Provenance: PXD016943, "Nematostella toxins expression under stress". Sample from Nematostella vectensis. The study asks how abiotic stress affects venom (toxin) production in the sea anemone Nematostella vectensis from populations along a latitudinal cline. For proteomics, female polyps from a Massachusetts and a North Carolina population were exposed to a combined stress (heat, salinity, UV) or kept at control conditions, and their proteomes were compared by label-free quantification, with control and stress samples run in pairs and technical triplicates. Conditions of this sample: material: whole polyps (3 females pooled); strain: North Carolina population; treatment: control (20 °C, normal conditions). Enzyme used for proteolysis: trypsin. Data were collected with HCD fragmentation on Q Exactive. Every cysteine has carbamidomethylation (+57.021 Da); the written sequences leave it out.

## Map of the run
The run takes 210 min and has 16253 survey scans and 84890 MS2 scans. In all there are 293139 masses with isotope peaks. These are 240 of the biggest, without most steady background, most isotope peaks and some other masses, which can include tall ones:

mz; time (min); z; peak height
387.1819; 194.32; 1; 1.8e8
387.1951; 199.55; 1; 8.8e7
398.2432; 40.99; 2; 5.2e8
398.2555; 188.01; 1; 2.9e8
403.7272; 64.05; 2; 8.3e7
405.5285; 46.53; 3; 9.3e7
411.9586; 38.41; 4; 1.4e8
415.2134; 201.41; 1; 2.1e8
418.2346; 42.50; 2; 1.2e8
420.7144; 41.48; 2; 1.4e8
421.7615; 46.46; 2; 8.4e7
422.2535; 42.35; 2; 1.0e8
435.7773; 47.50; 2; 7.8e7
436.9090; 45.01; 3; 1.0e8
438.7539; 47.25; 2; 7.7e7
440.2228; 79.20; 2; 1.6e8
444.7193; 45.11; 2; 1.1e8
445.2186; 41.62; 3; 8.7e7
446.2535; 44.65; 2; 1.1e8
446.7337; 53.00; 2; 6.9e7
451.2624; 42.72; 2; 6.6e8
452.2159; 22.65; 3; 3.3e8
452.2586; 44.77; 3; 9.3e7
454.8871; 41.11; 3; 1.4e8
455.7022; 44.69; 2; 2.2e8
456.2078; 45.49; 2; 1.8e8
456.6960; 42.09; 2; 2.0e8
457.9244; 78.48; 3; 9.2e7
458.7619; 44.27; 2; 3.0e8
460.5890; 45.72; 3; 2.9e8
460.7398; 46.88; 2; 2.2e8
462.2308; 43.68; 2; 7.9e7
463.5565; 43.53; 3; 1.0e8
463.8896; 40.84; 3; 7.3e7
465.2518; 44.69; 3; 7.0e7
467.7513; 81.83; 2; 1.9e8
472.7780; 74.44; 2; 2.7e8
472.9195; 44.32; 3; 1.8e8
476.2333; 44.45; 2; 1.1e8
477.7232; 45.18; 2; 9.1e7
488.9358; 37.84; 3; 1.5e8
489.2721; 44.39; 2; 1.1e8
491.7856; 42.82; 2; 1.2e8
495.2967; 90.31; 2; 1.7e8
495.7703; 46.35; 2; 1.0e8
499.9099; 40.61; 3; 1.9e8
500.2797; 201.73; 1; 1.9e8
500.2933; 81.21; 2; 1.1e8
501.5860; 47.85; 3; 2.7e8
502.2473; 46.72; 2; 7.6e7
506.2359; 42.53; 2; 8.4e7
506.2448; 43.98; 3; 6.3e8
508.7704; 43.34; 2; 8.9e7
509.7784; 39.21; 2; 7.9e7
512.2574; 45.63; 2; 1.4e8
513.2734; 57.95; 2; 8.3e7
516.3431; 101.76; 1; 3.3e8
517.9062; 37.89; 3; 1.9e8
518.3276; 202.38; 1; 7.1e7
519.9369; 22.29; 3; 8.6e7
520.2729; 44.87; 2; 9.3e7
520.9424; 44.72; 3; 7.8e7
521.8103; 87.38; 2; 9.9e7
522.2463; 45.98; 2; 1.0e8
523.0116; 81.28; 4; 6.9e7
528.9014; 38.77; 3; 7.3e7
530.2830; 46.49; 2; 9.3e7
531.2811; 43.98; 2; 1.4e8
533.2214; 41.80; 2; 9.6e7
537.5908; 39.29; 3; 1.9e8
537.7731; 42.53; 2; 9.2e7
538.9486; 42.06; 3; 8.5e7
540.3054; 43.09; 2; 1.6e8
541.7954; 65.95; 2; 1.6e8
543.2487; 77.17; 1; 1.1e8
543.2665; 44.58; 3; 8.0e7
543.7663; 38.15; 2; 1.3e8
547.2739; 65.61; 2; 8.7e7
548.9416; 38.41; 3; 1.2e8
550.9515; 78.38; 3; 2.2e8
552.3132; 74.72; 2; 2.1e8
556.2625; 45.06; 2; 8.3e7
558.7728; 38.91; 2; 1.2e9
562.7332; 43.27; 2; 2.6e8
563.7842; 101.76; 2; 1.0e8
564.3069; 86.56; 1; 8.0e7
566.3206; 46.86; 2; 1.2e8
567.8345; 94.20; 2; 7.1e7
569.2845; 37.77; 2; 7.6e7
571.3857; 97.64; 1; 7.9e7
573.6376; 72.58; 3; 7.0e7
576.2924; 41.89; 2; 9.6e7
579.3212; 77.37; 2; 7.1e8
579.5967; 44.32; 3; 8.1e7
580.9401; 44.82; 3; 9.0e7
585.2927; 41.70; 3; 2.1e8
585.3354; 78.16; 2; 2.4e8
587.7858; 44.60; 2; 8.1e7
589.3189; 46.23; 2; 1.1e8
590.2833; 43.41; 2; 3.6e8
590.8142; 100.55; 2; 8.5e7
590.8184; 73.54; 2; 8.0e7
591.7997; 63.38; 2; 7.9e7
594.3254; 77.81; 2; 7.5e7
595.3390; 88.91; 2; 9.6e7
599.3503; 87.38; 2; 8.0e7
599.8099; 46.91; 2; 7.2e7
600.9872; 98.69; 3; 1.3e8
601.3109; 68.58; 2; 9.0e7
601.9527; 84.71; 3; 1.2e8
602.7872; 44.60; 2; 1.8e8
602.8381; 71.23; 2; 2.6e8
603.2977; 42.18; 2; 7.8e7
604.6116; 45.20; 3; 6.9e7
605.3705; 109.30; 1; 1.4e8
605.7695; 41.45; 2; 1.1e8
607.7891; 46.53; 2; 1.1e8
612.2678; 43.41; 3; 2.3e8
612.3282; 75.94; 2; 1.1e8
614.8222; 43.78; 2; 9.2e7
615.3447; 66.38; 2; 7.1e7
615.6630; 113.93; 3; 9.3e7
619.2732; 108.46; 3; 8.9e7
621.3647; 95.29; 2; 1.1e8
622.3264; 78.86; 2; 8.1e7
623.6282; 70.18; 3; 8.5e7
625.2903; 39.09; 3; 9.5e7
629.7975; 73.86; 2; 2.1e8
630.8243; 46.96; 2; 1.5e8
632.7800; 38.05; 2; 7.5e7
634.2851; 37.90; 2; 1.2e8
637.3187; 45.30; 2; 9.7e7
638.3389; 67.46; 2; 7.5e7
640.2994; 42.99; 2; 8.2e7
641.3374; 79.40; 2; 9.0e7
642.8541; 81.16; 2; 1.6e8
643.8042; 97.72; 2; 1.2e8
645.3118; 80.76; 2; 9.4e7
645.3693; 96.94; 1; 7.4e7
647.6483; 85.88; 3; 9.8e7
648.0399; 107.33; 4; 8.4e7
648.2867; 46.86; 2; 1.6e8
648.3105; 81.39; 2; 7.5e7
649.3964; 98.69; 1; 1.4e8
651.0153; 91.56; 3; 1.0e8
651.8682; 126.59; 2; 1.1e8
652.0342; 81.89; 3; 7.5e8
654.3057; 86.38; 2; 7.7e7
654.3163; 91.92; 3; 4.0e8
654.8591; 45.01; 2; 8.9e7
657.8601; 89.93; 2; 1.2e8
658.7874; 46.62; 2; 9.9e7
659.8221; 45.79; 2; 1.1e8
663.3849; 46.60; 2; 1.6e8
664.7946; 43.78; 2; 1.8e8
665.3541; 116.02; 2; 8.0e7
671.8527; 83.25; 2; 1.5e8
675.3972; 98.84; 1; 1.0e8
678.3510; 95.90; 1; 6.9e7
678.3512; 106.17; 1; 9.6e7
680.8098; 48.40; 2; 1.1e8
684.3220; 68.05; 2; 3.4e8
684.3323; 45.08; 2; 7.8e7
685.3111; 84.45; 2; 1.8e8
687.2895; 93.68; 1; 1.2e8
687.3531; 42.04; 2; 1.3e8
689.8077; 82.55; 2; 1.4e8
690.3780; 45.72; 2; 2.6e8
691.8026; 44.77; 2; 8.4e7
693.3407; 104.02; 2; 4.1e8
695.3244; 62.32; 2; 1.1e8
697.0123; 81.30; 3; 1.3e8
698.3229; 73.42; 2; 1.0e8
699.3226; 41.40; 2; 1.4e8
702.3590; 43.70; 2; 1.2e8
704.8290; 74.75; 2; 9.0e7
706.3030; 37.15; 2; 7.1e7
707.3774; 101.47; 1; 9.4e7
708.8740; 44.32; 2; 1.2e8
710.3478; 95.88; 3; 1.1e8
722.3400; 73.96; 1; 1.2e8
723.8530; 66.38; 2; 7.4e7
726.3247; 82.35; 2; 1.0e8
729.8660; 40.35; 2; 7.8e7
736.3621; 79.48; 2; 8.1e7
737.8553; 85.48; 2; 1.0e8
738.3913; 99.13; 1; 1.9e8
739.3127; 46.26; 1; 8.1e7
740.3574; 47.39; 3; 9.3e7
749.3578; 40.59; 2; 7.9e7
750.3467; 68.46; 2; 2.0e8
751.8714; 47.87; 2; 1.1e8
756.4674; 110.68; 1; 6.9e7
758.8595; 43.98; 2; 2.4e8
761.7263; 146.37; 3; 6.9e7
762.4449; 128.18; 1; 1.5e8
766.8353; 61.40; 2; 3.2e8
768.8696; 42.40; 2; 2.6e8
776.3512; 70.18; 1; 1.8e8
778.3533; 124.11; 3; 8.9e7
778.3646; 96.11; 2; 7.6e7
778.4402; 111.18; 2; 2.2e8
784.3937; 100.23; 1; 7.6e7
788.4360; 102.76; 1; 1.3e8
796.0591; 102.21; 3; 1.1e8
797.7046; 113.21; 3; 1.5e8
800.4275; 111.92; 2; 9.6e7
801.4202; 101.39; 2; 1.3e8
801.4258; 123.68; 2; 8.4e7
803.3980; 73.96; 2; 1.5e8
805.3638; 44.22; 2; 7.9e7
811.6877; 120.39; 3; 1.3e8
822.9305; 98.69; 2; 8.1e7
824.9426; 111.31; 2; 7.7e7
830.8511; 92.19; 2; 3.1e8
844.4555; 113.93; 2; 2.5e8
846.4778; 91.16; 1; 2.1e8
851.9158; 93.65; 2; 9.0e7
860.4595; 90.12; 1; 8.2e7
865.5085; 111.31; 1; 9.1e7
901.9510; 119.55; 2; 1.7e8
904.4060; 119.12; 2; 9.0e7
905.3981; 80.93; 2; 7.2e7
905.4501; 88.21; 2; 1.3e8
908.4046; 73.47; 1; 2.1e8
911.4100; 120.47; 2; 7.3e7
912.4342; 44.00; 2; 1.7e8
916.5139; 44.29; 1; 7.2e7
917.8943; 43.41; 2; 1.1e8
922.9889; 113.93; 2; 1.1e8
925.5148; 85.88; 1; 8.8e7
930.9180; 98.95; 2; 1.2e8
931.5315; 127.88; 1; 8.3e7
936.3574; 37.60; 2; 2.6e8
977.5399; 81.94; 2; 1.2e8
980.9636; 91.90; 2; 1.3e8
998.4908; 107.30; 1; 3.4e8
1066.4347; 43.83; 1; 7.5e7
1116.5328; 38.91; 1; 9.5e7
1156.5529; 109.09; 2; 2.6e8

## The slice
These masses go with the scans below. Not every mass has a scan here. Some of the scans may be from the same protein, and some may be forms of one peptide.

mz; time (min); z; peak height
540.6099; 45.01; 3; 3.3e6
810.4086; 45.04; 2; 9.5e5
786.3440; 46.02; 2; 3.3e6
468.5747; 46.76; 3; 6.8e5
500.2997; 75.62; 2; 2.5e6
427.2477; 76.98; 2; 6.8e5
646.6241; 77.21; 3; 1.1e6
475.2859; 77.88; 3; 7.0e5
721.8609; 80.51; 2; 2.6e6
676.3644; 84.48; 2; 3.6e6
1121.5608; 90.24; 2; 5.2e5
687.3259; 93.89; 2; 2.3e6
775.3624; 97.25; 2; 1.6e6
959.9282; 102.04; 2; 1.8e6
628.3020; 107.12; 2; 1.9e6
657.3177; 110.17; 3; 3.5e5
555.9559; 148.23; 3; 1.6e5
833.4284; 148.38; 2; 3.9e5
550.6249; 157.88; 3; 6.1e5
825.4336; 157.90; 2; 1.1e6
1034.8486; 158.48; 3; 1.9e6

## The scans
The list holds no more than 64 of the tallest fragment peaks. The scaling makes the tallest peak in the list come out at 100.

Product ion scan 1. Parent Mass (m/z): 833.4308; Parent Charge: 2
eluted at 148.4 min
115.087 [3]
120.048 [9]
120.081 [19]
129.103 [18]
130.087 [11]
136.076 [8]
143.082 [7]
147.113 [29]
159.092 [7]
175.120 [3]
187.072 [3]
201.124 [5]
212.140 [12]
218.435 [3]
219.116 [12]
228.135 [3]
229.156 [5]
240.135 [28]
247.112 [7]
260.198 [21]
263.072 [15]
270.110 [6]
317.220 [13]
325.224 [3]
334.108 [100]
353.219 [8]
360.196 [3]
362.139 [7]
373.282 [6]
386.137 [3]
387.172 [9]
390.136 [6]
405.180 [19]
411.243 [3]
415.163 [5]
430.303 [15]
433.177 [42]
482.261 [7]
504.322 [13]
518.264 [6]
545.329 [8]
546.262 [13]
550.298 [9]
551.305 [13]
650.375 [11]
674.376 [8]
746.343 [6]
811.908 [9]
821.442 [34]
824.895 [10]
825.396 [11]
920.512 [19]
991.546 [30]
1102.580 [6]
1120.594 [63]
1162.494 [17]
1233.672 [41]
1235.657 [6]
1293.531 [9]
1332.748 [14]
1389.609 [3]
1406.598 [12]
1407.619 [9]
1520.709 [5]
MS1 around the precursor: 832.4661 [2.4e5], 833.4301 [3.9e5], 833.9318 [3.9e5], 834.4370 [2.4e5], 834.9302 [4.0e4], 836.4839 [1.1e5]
Ranked matches: {"ADM[Oxidation]VIEAVFEDLGIK": "99%"}
From: Enoyl-CoA hydratase (NEMVEDRAFT_v1g195800, A7T5A3)
Peak annotations: 120.081 immonium F | 129.103 y1-H2O | 130.087 y1-NH3 | 147.113 y1 | 187.072 b2 | 219.116 internal M[Oxidation]V-CO | 247.112 internal M[Oxidation]V | 260.198 y2 | 263.072 internal DM[Oxidation] | 270.110 b3-CH4SO | 317.220 y3 | 334.108 b3 | 360.196 internal M[Oxidation]VI | 362.139 internal DM[Oxidation]V | 405.180 a4 | 415.163 b4-H2O | 430.303 y4 | 433.177 b4 | 482.261 b5-CH4SO | 518.264 a5 | 545.329 y5 | 546.262 b5 | 674.376 y6 | 746.343 b7 | 821.442 y7 | 920.512 y8 | 991.546 y9 | 1102.580 y10-H2O | 1120.594 y10 | 1233.672 y11 | 1332.748 y12

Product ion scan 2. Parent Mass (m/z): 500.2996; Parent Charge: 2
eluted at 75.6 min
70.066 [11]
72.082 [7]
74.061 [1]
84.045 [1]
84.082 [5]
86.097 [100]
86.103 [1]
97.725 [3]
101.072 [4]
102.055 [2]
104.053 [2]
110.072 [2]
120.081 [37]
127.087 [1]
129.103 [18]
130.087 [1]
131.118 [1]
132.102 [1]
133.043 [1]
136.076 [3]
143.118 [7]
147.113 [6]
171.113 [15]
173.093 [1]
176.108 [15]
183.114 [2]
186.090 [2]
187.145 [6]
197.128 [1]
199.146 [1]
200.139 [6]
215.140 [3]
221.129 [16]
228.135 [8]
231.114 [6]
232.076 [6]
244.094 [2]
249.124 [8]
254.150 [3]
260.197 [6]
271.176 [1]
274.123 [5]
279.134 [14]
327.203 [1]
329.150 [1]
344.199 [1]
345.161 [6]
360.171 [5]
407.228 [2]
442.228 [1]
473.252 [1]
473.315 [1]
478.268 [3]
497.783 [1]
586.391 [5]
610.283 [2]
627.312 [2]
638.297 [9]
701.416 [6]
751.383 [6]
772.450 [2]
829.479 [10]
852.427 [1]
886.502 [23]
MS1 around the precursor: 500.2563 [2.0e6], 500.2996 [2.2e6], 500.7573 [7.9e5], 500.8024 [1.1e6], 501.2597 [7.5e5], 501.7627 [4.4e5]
Ranked matches: {"LGGADINVLK": "99%"}
From: Enoyl-CoA hydratase (NEMVEDRAFT_v1g195800, A7T5A3)
Peak annotations: 72.082 immonium V | 84.082 immonium K-NH3 | 86.097 immonium L/I | 129.103 y1-H2O | 130.087 y1-NH3 | 143.118 a2 | 147.113 y1 | 171.113 b2 | 200.139 a3 | 228.135 b3 | 244.094 internal GAD | 260.197 y2 | 327.203 internal INV | 442.228 internal DINV | 473.315 y4 | 586.391 y5 | 701.416 y6 | 772.450 y7 | 829.479 y8 | 886.502 y9

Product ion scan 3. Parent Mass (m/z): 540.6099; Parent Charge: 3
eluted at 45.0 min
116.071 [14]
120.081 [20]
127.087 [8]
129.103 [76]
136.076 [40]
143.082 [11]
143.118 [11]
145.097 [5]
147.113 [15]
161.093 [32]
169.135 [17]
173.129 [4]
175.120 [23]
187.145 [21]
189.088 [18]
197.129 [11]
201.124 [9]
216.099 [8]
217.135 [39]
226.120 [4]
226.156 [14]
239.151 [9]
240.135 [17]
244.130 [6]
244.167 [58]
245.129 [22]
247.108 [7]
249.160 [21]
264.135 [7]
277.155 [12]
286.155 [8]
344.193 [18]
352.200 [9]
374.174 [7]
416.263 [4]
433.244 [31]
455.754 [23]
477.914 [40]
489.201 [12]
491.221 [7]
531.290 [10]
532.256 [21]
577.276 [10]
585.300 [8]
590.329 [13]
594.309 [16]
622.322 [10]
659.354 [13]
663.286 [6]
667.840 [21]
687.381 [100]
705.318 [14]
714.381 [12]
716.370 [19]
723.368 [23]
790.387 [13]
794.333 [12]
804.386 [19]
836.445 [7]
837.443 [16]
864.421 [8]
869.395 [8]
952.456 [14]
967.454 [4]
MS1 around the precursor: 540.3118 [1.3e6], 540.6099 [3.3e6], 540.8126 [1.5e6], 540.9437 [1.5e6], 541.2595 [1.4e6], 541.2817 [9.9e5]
Ranked matches: {"TSPFEDQKPGTSGLR": "90%"}
From: phosphoglucomutase (alpha-D-glucose-1,6-bisphosphate-dependent) (NEMVEDRAFT_v1g235307, A7SDH5)
Peak annotations: 120.081 immonium F | 161.093 a2 | 175.120 y1 | 189.088 b2 | 344.193 y7++ | 374.174 internal PFE | 477.914 y13+++ | 489.201 internal PFED | 585.300 y11-H2O++ | 590.329 y6 | 594.309 y11++ | 667.840 y12++ | 687.381 y7 | 716.370 y13++

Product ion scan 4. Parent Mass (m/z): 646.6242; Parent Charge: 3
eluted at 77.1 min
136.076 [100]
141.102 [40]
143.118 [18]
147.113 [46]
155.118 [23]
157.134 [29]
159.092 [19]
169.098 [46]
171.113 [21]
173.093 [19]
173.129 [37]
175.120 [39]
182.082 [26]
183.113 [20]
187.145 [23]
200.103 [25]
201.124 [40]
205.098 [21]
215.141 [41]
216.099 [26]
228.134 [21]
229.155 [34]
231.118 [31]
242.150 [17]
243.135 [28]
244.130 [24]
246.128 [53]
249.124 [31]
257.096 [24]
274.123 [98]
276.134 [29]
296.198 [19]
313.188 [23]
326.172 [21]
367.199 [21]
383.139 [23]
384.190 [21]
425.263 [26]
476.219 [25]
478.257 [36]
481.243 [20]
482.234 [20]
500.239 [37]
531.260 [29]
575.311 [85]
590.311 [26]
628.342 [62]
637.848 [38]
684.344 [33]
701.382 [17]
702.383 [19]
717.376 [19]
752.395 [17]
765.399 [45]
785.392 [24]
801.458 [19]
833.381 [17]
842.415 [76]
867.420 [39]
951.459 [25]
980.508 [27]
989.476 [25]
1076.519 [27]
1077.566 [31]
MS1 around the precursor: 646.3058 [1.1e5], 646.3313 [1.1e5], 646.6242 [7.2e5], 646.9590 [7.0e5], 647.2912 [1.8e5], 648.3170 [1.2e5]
Ranked matches: {"LCLCGEESFGTGSDHIR": "99%"}
From: phosphoglucomutase (alpha-D-glucose-1,6-bisphosphate-dependent) (NEMVEDRAFT_v1g235307, A7SDH5)
Peak annotations: 175.120 y1 | 216.099 internal GTG | 246.128 a2 | 274.123 b2 | 384.190 y7-H2O++ | 425.263 y3 | 684.344 y6 | 785.392 y7 | 842.415 y8 | 989.476 y9 | 1076.519 y10

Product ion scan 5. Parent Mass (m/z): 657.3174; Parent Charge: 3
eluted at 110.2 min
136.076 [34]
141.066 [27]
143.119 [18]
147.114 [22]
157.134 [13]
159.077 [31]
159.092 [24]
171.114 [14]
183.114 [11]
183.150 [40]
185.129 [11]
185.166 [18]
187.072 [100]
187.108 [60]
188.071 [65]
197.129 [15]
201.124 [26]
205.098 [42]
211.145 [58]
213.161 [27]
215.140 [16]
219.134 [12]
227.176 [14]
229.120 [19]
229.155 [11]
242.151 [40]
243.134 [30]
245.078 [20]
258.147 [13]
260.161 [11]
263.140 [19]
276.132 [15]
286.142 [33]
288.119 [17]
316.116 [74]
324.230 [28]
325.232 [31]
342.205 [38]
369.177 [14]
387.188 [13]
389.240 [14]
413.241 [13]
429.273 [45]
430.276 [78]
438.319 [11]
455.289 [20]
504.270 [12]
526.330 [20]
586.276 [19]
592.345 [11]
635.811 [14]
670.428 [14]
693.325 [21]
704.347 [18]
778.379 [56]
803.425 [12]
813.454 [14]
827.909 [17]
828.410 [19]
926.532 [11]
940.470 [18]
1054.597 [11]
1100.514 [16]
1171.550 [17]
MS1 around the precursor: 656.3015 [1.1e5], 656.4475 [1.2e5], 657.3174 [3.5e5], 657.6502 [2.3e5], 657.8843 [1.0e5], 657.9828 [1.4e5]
Ranked matches: {"ADEVGLDVACHVAEDLEK": "99%"}
From: Enoyl-CoA hydratase (NEMVEDRAFT_v1g195800, A7T5A3)
Peak annotations: 147.114 y1 | 159.077 a2 | 187.072 b2 | 258.147 y2-H2O | 286.142 internal EVG | 288.119 a3 | 316.116 b3 | 389.240 y3 | 504.270 y4 | 586.276 y10++ | 635.811 y11++ | 693.325 y12++ | 704.347 y6 | 778.379 y14++ | 803.425 y7 | 827.909 y15++ | 828.410 y15++ iso1 | 940.470 y8 | 1100.514 y9 | 1171.550 y10

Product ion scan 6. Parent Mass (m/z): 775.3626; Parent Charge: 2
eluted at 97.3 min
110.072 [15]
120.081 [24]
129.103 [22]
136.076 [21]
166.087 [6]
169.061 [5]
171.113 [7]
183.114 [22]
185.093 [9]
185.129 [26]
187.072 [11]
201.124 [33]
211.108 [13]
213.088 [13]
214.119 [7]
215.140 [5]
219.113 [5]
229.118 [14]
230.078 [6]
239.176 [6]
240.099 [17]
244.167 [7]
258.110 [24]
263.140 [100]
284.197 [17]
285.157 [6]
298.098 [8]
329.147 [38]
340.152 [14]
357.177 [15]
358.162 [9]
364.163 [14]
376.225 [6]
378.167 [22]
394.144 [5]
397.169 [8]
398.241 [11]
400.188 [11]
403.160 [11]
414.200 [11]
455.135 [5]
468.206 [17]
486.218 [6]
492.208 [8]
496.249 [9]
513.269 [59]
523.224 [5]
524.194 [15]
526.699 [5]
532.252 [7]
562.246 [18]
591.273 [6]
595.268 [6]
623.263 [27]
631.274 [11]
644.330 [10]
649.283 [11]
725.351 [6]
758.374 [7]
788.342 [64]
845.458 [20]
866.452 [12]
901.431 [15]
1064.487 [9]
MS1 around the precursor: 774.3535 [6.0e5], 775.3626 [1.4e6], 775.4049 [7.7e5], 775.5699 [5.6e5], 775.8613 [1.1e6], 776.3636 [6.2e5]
Ranked matches: {"EVEQYIPEHCVF": "99%"}
From: Enoyl-CoA hydratase (NEMVEDRAFT_v1g195800, A7T5A3)
Peak annotations: 110.072 immonium H | 120.081 immonium F | 136.076 immonium Y | 166.087 y1 | 201.124 a2 | 211.108 b2-H2O | 229.118 b2 | 340.152 b3-H2O | 357.177 internal VEQ | 358.162 b3 | 364.163 internal PEH | 397.169 internal HCV | 468.206 b4-H2O | 486.218 b4 | 524.194 internal PEHC | 562.246 y4 | 623.263 internal PEHCV | 631.274 b5-H2O | 649.283 b5 | 788.342 y6 | 901.431 y7 | 1064.487 y8

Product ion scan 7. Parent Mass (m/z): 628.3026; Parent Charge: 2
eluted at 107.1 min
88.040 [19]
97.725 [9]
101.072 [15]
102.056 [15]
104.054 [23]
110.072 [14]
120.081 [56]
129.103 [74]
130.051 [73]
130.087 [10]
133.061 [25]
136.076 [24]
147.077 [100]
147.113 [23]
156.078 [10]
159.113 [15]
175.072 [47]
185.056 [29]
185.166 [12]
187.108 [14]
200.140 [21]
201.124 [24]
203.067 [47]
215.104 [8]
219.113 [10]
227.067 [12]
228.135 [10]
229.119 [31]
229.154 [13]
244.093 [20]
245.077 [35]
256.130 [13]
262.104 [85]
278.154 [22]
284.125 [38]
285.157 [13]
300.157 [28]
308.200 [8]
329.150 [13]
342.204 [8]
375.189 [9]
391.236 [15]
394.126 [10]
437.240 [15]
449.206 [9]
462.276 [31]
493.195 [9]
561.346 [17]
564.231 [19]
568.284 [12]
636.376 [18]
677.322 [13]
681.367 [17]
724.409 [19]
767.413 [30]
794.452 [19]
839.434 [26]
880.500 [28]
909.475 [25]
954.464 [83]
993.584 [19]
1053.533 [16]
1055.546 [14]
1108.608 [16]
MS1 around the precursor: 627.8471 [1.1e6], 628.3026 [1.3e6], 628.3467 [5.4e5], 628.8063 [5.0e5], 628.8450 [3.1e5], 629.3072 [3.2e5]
Ranked matches: {"DSVDDYVALMK": "99%"}
From: phosphoglucomutase (alpha-D-glucose-1,6-bisphosphate-dependent) (NEMVEDRAFT_v1g235307, A7SDH5)
Peak annotations: 88.040 a1 | 104.054 immonium M | 129.103 y1-H2O | 130.087 y1-NH3 | 136.076 immonium Y | 147.113 y1 | 175.072 a2 | 185.056 b2-H2O | 203.067 b2 | 278.154 y2 | 284.125 b3-H2O | 391.236 y3 | 394.126 internal DDY | 449.206 internal DYVA | 462.276 y4 | 493.195 internal VDDY | 561.346 y5 | 724.409 y6 | 839.434 y7 | 954.464 y8 | 1053.533 y9

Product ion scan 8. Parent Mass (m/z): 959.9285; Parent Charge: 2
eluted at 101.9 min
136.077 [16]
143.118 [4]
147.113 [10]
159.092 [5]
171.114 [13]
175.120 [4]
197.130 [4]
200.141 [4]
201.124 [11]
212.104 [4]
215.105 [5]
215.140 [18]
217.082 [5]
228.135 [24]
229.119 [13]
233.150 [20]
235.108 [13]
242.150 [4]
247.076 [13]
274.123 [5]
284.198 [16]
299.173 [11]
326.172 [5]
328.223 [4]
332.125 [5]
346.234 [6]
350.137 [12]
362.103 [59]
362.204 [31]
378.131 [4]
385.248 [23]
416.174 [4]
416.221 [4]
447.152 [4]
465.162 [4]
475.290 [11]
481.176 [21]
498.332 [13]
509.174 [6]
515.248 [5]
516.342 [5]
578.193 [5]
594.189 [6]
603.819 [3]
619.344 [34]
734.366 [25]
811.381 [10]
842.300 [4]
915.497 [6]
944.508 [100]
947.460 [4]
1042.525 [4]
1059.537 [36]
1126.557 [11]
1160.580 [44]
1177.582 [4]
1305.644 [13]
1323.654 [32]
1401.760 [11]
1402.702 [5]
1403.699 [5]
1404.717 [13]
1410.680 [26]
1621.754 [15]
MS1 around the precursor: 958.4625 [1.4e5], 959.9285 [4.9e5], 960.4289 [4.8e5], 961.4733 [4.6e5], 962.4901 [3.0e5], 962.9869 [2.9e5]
Ranked matches: {"MDDFSYTDPIDGSISQK": "99%"}
From: phosphoglucomutase (alpha-D-glucose-1,6-bisphosphate-dependent) (NEMVEDRAFT_v1g235307, A7SDH5)
Peak annotations: 136.077 immonium Y | 147.113 y1 | 201.124 internal SI | 217.082 internal TD | 229.119 internal ID | 235.108 internal FS | 247.076 b2 | 326.172 internal DPI | 332.125 internal DFS-H2O | 350.137 internal DFS | 362.103 b3 | 362.204 y3 | 378.131 internal DDF | 465.162 internal DDFS | 475.290 y4 | 481.176 a4 | 509.174 b4 | 578.193 b5-H2O | 619.344 y6 | 734.366 y7 | 842.300 b7-H2O | 944.508 y9 | 1059.537 y10 | 1160.580 y11 | 1305.644 y12-H2O | 1323.654 y12 | 1410.680 y13

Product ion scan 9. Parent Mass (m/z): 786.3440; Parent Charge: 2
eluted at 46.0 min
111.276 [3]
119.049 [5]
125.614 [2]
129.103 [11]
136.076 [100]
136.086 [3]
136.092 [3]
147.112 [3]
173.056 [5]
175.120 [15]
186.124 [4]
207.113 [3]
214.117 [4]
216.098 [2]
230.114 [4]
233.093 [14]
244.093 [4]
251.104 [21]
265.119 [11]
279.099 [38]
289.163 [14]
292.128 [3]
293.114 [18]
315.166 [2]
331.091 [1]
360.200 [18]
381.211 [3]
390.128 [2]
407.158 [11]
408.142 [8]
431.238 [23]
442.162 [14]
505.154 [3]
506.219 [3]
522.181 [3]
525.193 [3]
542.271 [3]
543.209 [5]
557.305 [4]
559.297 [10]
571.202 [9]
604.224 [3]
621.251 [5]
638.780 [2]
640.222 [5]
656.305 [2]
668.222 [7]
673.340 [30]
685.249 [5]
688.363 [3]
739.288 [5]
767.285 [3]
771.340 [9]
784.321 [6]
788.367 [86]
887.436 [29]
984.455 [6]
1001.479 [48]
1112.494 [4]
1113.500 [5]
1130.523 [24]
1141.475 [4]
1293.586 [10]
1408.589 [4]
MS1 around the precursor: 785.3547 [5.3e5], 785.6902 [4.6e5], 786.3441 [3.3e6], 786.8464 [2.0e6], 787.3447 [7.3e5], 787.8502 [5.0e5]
Ranked matches: {"YDYENVDNQAANR": "99%"}
From: phosphoglucomutase (alpha-D-glucose-1,6-bisphosphate-dependent) (NEMVEDRAFT_v1g235307, A7SDH5)
Peak annotations: 136.076 immonium Y | 175.120 y1 | 186.124 internal NV-CO | 214.117 internal NV | 216.098 internal EN-CO | 244.093 internal EN | 251.104 a2 | 265.119 internal YE-CO | 279.099 b2 | 289.163 y2 | 293.114 internal YE | 360.200 y3 | 390.128 internal DYE-H2O | 407.158 internal YEN | 408.142 internal DYE | 431.238 y4 | 442.162 b3 | 522.181 internal DYEN | 542.271 y5-NH3 | 543.209 a4 | 559.297 y5 | 571.202 b4 | 638.780 y11-NH3++ | 668.222 b5-NH3 | 673.340 y6 | 685.249 b5 | 767.285 b6-NH3 | 771.340 y7-NH3 | 784.321 b6 | 788.367 y7 | 887.436 y8 | 984.455 y9-NH3 | 1001.479 y9 | 1113.500 y10-NH3 | 1130.523 y10 | 1293.586 y11

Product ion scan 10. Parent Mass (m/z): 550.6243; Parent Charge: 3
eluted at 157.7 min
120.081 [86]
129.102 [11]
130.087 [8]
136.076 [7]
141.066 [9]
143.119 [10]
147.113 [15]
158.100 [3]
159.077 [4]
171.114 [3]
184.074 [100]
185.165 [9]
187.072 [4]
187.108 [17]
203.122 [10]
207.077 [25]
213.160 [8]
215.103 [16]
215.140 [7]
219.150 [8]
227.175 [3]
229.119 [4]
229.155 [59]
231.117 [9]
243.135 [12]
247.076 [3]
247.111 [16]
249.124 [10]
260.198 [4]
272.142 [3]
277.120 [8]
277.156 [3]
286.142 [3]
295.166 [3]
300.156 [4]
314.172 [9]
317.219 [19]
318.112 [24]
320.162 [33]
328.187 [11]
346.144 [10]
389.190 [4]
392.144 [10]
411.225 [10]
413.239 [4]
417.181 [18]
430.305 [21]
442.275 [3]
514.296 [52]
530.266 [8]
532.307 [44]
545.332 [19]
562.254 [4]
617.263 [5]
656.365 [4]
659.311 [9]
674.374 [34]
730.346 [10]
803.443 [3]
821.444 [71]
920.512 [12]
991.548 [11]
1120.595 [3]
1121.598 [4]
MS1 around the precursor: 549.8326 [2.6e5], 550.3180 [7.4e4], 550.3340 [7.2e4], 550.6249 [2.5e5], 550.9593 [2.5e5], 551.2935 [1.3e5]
Compared with scan 1, this peptide measures about 16.00 Da lighter. The peaks in common include that scan's y3, y4, y5, y6, y7, y8, y9 and y10. Moved by the same mass: scan 1's b3 to 318.112, b4 to 417.181, b5 to 530.266, b7 to 730.346.
Ranked matches: {"ADMVIEAVFEDLGIK": "99%"}
From: Enoyl-CoA hydratase (NEMVEDRAFT_v1g195800, A7T5A3)
Peak annotations: 120.081 immonium F | 129.102 y1-H2O | 130.087 y1-NH3 | 143.119 internal AV-CO | 147.113 y1 | 159.077 a2 | 171.114 internal AV | 185.165 internal VI-CO | 187.072 b2 | 203.122 internal MV-CO | 213.160 internal VI | 215.140 internal IE-CO | 229.119 internal DL | 231.117 internal MV | 243.135 internal IE | 247.076 internal DM | 249.124 internal FE-CO | 260.198 y2 | 277.120 internal FE | 286.142 internal DLG | 300.156 internal EAV | 314.172 internal IEA | 317.219 y3 | 318.112 b3 | 346.144 internal DMV | 389.190 a4 | 392.144 internal FED | 411.225 y7++ | 413.239 internal VIEA | 417.181 b4 | 430.305 y4 | 530.266 b5 | 545.332 y5 | 656.365 y6-H2O | 659.311 b6 | 674.374 y6 | 730.346 b7 | 821.444 y7 | 920.512 y8 | 991.548 y9 | 1120.595 y10 | 1121.598 y10 iso1

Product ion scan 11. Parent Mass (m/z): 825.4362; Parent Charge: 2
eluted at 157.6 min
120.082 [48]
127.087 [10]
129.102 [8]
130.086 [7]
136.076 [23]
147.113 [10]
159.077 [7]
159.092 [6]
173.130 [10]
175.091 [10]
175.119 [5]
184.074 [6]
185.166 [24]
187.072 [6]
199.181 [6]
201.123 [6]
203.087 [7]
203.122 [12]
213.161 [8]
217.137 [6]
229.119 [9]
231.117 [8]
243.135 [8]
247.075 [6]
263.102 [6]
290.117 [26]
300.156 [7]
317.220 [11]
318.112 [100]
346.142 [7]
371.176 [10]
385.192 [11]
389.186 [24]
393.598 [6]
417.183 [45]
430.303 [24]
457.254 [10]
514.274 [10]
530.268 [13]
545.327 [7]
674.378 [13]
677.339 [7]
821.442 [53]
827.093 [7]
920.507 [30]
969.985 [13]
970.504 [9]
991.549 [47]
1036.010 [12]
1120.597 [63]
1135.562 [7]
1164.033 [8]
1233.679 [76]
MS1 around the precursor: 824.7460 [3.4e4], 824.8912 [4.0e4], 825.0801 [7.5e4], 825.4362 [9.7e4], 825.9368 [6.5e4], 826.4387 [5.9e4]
Same neutral mass as scan 10, at another charge and at about the same time. Recurring here: scan 10's y3, y4, y5, y6, y7, y8, y9 and y10.
Ranked matches: {"ADMVIEAVFEDLGIK": "99%"}
From: Enoyl-CoA hydratase (NEMVEDRAFT_v1g195800, A7T5A3)
Peak annotations: 120.082 immonium F | 129.102 y1-H2O | 130.086 y1-NH3 | 147.113 y1 | 159.077 a2 | 185.166 internal VI-CO | 187.072 b2 | 201.123 internal DL-CO | 203.122 internal MV-CO | 213.161 internal VI | 229.119 internal DL | 231.117 internal MV | 243.135 internal IE | 247.075 internal DM | 290.117 a3 | 300.156 internal EAV | 317.220 y3 | 318.112 b3 | 346.142 internal DMV | 389.186 a4 | 417.183 b4 | 430.303 y4 | 530.268 b5 | 545.327 y5 | 674.378 y6 | 821.442 y7 | 920.507 y8 | 991.549 y9 | 1120.597 y10 | 1233.679 y11

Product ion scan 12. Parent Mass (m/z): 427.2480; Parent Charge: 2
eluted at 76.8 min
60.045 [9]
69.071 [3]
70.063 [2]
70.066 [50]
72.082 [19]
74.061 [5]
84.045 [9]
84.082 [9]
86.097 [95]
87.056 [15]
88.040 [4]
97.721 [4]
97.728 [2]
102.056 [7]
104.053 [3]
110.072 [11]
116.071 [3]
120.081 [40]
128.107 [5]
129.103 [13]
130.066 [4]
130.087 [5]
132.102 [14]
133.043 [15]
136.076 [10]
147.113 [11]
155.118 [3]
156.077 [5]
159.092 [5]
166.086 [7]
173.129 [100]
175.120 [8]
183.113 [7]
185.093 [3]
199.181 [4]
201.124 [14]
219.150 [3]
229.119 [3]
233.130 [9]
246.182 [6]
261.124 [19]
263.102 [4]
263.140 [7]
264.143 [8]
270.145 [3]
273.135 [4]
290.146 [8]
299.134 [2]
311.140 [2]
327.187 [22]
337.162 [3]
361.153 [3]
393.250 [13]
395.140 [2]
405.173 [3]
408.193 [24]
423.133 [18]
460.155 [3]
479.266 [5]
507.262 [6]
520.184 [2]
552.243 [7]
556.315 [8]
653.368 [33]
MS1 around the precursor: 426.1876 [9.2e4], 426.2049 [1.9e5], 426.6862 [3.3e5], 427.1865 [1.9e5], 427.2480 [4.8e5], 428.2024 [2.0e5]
Ranked matches: {"SIPYFVK": "95%"}
From: phosphoglucomutase (alpha-D-glucose-1,6-bisphosphate-dependent) (NEMVEDRAFT_v1g235307, A7SDH5)
Peak annotations: 60.045 a1 | 70.066 immonium P | 72.082 immonium V | 84.082 immonium K-NH3 | 86.097 immonium L/I | 120.081 immonium F | 129.103 y1-H2O | 130.087 y1-NH3 | 136.076 immonium Y | 147.113 y1 | 173.129 a2 | 183.113 b2-H2O | 201.124 b2 | 233.130 internal PY-CO | 246.182 y2 | 261.124 internal PY | 270.145 y4-NH3++ | 311.140 internal YF | 327.187 y5++ | 393.250 y3 | 408.193 internal PYF | 507.262 internal PYFV | 556.315 y4 | 653.368 y5

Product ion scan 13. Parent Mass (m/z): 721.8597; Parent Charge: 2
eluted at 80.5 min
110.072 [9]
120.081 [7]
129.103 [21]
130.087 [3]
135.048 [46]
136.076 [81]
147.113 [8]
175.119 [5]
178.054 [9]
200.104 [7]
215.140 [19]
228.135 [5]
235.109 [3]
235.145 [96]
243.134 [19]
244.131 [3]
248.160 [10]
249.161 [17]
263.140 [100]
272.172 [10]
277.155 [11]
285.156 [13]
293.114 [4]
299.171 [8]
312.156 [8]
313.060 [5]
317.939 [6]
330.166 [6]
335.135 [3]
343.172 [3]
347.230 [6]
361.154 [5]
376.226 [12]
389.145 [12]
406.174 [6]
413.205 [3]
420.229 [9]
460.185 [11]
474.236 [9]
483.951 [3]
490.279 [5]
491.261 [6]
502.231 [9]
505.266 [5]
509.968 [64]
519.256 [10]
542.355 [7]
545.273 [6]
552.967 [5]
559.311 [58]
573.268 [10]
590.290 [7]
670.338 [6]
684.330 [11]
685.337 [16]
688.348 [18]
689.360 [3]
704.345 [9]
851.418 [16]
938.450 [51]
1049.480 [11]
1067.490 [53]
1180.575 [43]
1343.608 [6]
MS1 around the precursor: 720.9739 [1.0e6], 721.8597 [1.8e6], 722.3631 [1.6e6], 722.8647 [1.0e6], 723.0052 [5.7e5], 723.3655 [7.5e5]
Ranked matches: {"VYIESYEPDVTK": "99%"}
From: phosphoglucomutase (alpha-D-glucose-1,6-bisphosphate-dependent) (NEMVEDRAFT_v1g235307, A7SDH5)
Peak annotations: 129.103 y1-H2O | 130.087 y1-NH3 | 136.076 immonium Y | 147.113 y1 | 215.140 internal IE-CO | 235.145 a2 | 243.134 internal IE | 248.160 y2 | 249.161 internal YI-CO | 263.140 b2 | 277.155 internal YI | 293.114 internal YE | 312.156 internal PDV | 330.166 internal IES | 347.230 y3 | 376.226 b3 | 413.205 internal PDVT | 505.266 b4 | 559.311 y5 | 670.338 y6-H2O | 688.348 y6 | 851.418 y7 | 938.450 y8 | 1049.480 y9-H2O | 1067.490 y9 | 1180.575 y10

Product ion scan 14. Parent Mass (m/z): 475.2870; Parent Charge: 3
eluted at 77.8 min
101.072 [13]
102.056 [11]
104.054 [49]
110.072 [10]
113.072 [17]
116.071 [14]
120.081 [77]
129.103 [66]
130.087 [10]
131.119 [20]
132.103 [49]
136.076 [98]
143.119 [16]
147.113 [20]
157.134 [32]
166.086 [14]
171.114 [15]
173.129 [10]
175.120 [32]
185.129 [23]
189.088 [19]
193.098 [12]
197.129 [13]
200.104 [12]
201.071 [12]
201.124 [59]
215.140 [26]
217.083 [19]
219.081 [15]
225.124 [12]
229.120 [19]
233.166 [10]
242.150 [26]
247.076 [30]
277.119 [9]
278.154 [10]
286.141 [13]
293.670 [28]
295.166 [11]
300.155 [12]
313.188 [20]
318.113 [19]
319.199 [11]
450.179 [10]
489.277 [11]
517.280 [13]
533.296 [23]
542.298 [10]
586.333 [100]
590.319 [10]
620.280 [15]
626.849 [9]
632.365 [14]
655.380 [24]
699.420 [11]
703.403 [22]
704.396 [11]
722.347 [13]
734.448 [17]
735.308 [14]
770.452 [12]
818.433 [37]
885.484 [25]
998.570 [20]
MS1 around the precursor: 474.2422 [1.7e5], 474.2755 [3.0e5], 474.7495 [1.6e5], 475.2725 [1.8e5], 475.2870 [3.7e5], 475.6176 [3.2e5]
Ranked matches: {"IQAILDAIPAKDR": "90%"}
From: phosphoglucomutase (alpha-D-glucose-1,6-bisphosphate-dependent) (NEMVEDRAFT_v1g235307, A7SDH5)
Peak annotations: 101.072 immonium Q | 175.120 y1 | 225.124 b2-NH3 | 242.150 b2 | 293.670 y5++ | 300.155 internal LDA | 313.188 b3 | 489.277 y4 | 586.333 y5 | 699.420 y6 | 770.452 y7 | 885.484 y8 | 998.570 y9

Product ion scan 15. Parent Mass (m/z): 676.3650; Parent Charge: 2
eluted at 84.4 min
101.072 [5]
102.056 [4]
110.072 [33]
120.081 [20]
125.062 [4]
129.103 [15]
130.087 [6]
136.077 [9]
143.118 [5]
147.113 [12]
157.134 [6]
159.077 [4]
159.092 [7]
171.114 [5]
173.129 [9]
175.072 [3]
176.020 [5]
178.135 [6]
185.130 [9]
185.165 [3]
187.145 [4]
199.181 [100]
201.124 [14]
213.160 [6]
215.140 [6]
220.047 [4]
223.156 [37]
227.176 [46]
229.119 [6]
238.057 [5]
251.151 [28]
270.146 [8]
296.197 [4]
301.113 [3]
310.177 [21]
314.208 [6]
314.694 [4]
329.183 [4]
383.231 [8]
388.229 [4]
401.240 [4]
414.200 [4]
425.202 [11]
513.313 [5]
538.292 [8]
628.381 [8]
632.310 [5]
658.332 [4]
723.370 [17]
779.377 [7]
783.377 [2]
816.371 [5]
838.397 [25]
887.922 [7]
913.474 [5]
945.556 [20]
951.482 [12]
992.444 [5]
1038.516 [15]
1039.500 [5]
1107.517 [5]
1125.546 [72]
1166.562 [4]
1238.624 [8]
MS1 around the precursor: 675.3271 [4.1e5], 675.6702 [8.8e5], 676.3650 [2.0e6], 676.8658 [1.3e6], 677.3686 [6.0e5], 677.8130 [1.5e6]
Ranked matches: {"ILSSLDGQIDYK": "99%"}
From: Enoyl-CoA hydratase (NEMVEDRAFT_v1g195800, A7T5A3)
Peak annotations: 101.072 immonium Q | 129.103 y1-H2O | 130.087 y1-NH3 | 136.077 immonium Y | 147.113 y1 | 173.129 internal LS-CO | 175.072 internal SS | 199.181 a2 | 201.124 internal LS | 227.176 b2 | 229.119 internal LD | 296.197 b3-H2O | 301.113 internal DGQ | 310.177 y2 | 314.208 b3 | 383.231 b4-H2O | 401.240 b4 | 414.200 internal LDGQ | 425.202 y3 | 538.292 y4 | 723.370 y6 | 838.397 y7 | 951.482 y8 | 1038.516 y9 | 1125.546 y10 | 1238.624 y11

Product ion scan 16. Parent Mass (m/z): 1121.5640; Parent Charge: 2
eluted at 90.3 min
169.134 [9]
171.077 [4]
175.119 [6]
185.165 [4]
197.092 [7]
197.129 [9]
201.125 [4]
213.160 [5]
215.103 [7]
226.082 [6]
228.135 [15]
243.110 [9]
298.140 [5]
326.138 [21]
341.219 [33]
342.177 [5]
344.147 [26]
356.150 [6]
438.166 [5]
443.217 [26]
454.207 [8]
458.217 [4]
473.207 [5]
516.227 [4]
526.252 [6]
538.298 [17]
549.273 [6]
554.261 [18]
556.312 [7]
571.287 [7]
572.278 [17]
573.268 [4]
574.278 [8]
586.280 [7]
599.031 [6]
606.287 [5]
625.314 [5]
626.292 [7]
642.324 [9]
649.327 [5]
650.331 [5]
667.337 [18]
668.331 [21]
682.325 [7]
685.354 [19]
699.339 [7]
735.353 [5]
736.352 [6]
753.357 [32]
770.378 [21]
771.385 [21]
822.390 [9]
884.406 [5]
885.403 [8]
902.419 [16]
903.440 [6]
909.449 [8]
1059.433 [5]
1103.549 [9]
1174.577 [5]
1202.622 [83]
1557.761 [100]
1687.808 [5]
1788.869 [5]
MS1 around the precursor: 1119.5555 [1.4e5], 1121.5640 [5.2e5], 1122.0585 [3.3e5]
Ranked matches: {"IVQNTEPEEPPVGVFTSENR": "90%"}
From: Choline/carnitine acyltransferase domain-containing protein (NEMVEDRAFT_v1g203043, A7RW64)
Peak annotations: 169.134 internal PV-CO | 175.119 y1 | 185.165 a2 | 197.129 internal PV | 213.160 b2 | 228.135 internal VQ | 243.110 internal QN | 341.219 b3 | 342.177 internal VQN | 356.150 internal EPE | 538.298 b5-H2O | 556.312 b5 | 606.287 y5 | 667.337 b6-H2O | 668.331 b6-NH3 | 685.354 b6 | 753.357 y6 | 770.378 y14-H2O++ | 909.449 y8 | 1202.622 y11 | 1557.761 y14

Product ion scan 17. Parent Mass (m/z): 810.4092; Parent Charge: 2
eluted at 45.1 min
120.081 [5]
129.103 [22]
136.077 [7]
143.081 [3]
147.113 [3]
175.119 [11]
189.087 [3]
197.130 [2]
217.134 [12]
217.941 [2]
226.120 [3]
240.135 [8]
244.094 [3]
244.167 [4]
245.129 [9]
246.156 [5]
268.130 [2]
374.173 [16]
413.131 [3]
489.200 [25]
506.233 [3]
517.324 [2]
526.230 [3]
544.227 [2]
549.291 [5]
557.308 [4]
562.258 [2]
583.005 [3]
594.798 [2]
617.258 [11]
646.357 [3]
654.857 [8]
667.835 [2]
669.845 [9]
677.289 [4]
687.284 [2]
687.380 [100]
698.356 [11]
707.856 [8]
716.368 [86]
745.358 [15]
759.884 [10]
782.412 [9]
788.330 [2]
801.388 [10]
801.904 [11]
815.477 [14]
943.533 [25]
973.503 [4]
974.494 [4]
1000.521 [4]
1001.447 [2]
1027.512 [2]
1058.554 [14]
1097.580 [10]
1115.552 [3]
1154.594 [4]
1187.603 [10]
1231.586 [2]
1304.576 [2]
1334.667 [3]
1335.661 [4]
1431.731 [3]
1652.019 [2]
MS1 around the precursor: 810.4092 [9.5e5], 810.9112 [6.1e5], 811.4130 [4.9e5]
Same neutral mass as scan 3, at another charge and at about the same time. The peaks in common include that scan's b2, y1, y7, y12++ and y13++.
Ranked matches: {"TSPFEDQKPGTSGLR": "99%"}
From: phosphoglucomutase (alpha-D-glucose-1,6-bisphosphate-dependent) (NEMVEDRAFT_v1g235307, A7SDH5)
Peak annotations: 120.081 immonium F | 175.119 y1 | 189.087 b2 | 217.134 internal PF-CO | 244.094 internal DQ | 245.129 internal PF | 268.130 b3-H2O | 374.173 internal PFE | 489.200 internal PFED | 562.258 b5 | 617.258 internal PFEDQ | 667.835 y12++ | 677.289 b6 | 687.380 y7 | 707.856 y13-NH3++ | 716.368 y13++ | 745.358 internal PFEDQK | 759.884 y14++ | 801.904 p-NH3++ | 815.477 y8 | 943.533 y9 | 1058.554 y10 | 1187.603 y11 | 1334.667 y12 | 1335.661 y12 iso1 | 1431.731 y13

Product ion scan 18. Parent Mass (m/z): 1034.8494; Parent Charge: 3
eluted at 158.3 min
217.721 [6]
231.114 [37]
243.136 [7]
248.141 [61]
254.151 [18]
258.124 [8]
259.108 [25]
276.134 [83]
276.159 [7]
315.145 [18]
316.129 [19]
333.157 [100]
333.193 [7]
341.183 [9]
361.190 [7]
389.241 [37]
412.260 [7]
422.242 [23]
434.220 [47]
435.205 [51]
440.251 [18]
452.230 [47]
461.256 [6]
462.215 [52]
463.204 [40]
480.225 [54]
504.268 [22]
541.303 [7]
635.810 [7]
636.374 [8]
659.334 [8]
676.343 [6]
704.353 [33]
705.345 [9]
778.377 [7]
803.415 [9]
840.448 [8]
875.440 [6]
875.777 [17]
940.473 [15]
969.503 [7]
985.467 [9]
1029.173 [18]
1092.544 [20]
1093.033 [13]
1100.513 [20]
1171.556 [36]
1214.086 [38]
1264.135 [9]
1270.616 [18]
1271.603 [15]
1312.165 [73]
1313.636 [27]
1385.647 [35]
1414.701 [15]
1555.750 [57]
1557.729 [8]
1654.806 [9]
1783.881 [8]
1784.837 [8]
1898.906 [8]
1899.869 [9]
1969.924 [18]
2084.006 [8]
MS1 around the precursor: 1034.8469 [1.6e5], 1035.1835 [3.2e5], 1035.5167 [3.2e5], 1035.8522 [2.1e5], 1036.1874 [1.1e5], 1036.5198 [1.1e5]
Relative to scan 5, this peptide measures about 1132.60 Da heavier. Recurring here: that scan's y4, y6, y7, y8, y9, y10, y11++ and y14++.
Ranked matches: {"QFGFPVGSVTLADEVGLDVACHVAEDLEK": "99%"}
From: Enoyl-CoA hydratase (NEMVEDRAFT_v1g195800, A7T5A3)
Peak annotations: 243.136 internal LE | 248.141 a2 | 254.151 internal PVG | 258.124 b2-H2O | 259.108 b2-NH3 | 276.134 b2 | 276.159 y2 | 315.145 b3-H2O | 316.129 b3-NH3 | 333.157 b3 | 341.183 internal PVGS | 389.241 y3 | 440.251 internal PVGSV | 452.230 a4 | 462.215 b4-H2O | 463.204 b4-NH3 | 480.225 b4 | 504.268 y4 | 541.303 internal PVGSVT | 635.810 y11++ | 676.343 b6 | 704.353 y6 | 778.377 y14++ | 803.415 y7 | 940.473 y8 | 985.467 y18++ | 1029.173 p-NH3+++ | 1092.544 y20++ | 1100.513 y9 | 1171.556 y10 | 1214.086 y23++ | 1270.616 y11 | 1312.165 y25++ | 1385.647 y12 | 1555.750 y14 | 1654.806 y15 | 1783.881 y16 | 1898.906 y17 | 1969.924 y18

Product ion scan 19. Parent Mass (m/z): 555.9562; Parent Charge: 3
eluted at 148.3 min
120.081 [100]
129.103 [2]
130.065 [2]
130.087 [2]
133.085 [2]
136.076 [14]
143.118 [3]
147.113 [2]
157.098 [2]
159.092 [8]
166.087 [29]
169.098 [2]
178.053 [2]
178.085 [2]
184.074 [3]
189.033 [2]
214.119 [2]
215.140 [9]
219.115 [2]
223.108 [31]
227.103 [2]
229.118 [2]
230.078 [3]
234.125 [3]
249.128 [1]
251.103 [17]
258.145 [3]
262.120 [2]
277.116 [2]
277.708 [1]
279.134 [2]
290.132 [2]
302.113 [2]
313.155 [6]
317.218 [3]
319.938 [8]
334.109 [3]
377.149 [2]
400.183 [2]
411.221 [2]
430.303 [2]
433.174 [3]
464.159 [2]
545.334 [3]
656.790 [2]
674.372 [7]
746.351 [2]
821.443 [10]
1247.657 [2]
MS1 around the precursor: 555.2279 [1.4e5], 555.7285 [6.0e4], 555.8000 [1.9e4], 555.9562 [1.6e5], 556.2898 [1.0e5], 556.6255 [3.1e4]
Same neutral mass as scan 1, at another charge and at about the same time. Shared peaks include scan 1's b4, b7, y1, y3, y4, y5, y6 and y7.
Ranked matches: {"ADM[Oxidation]VIEAVFEDLGIK": "99%"}
From: Enoyl-CoA hydratase (NEMVEDRAFT_v1g195800, A7T5A3)
Peak annotations: 120.081 immonium F | 129.103 y1-H2O | 130.087 y1-NH3 | 147.113 y1 | 229.118 internal DL | 277.116 internal FE | 317.218 y3 | 334.109 b3 | 411.221 y7++ | 430.303 y4 | 433.174 b4 | 545.334 y5 | 674.372 y6 | 746.351 b7 | 821.443 y7

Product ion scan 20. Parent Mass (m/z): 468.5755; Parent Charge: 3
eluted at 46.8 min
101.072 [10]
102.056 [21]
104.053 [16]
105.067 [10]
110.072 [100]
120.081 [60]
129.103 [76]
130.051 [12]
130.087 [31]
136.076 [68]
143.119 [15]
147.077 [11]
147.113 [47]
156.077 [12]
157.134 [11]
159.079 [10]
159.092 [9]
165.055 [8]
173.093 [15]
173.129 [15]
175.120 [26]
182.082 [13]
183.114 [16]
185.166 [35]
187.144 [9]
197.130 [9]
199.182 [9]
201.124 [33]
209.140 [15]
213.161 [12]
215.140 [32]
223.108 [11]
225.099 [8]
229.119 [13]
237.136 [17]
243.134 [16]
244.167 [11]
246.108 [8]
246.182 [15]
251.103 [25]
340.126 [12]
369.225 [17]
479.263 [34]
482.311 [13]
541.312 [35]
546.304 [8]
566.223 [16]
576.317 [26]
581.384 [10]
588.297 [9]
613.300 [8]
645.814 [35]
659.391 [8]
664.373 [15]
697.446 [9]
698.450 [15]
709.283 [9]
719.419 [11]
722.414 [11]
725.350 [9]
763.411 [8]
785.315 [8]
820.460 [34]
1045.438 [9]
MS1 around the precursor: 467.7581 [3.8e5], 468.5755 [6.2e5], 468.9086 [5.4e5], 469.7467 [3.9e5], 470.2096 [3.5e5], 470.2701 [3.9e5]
Ranked matches: {"IDSMHGVTGPYVK": "99%"}
From: phosphoglucomutase (alpha-D-glucose-1,6-bisphosphate-dependent) (NEMVEDRAFT_v1g235307, A7SDH5)
Peak annotations: 104.053 immonium M | 110.072 immonium H | 129.103 y1-H2O | 130.087 y1-NH3 | 136.076 immonium Y | 147.113 y1 | 201.124 a2 | 229.119 b2 | 246.182 y2 | 479.263 y9++ | 588.297 y11++ | 645.814 y12++ | 664.373 y6 | 820.460 y8

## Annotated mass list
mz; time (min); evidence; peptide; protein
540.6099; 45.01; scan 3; TSPFEDQKPGTSGLR; phosphoglucomutase (alpha-D-glucose-1,6-bisphosphate-dependent) (A7SDH5)
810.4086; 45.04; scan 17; TSPFEDQKPGTSGLR; phosphoglucomutase (alpha-D-glucose-1,6-bisphosphate-dependent) (A7SDH5)
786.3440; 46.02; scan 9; YDYENVDNQAANR; phosphoglucomutase (alpha-D-glucose-1,6-bisphosphate-dependent) (A7SDH5)
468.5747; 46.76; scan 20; IDSMHGVTGPYVK; phosphoglucomutase (alpha-D-glucose-1,6-bisphosphate-dependent) (A7SDH5)
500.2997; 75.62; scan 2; LGGADINVLK; Enoyl-CoA hydratase (A7T5A3)
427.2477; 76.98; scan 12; SIPYFVK; phosphoglucomutase (alpha-D-glucose-1,6-bisphosphate-dependent) (A7SDH5)
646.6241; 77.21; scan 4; LCLCGEESFGTGSDHIR; phosphoglucomutase (alpha-D-glucose-1,6-bisphosphate-dependent) (A7SDH5)
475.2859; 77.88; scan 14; IQAILDAIPAKDR; phosphoglucomutase (alpha-D-glucose-1,6-bisphosphate-dependent) (A7SDH5)
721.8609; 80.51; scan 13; VYIESYEPDVTK; phosphoglucomutase (alpha-D-glucose-1,6-bisphosphate-dependent) (A7SDH5)
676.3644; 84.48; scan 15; ILSSLDGQIDYK; Enoyl-CoA hydratase (A7T5A3)
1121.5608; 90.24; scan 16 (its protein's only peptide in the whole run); IVQNTEPEEPPVGVFTSENR; Choline/carnitine acyltransferase domain-containing protein (A7RW64) (rests on one peptide)
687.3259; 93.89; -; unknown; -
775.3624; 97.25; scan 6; EVEQYIPEHCVF; Enoyl-CoA hydratase (A7T5A3)
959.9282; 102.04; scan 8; MDDFSYTDPIDGSISQK; phosphoglucomutase (alpha-D-glucose-1,6-bisphosphate-dependent) (A7SDH5)
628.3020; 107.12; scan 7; DSVDDYVALMK; phosphoglucomutase (alpha-D-glucose-1,6-bisphosphate-dependent) (A7SDH5)
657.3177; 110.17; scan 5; ADEVGLDVACHVAEDLEK; Enoyl-CoA hydratase (A7T5A3)
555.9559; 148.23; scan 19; ADM[Oxidation]VIEAVFEDLGIK; Enoyl-CoA hydratase (A7T5A3)
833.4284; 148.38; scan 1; ADM[Oxidation]VIEAVFEDLGIK; Enoyl-CoA hydratase (A7T5A3)
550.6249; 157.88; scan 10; ADMVIEAVFEDLGIK; Enoyl-CoA hydratase (A7T5A3)
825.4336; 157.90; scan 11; ADMVIEAVFEDLGIK; Enoyl-CoA hydratase (A7T5A3)
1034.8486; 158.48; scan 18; QFGFPVGSVTLADEVGLDVACHVAEDLEK; Enoyl-CoA hydratase (A7T5A3)

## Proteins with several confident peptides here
- Scans 1, 2, 5, 6, 10, 11, 15, 18 and 19: 6 peptides of Enoyl-CoA hydratase (NEMVEDRAFT_v1g195800, A7T5A3). These scans cover residues 69-80, 85-99, 105-116, 221-249 and 255-264 of its 406 residues.
- Scans 3, 4, 7, 8, 9, 12, 13, 14, 17 and 20: 9 peptides of phosphoglucomutase (alpha-D-glucose-1,6-bisphosphate-dependent) (NEMVEDRAFT_v1g235307, A7SDH5). These scans cover residues 9-23, 39-51, 187-197, 222-234, 319-325, 371-387, 428-440, 475-491 and 520-531 of its 566 residues.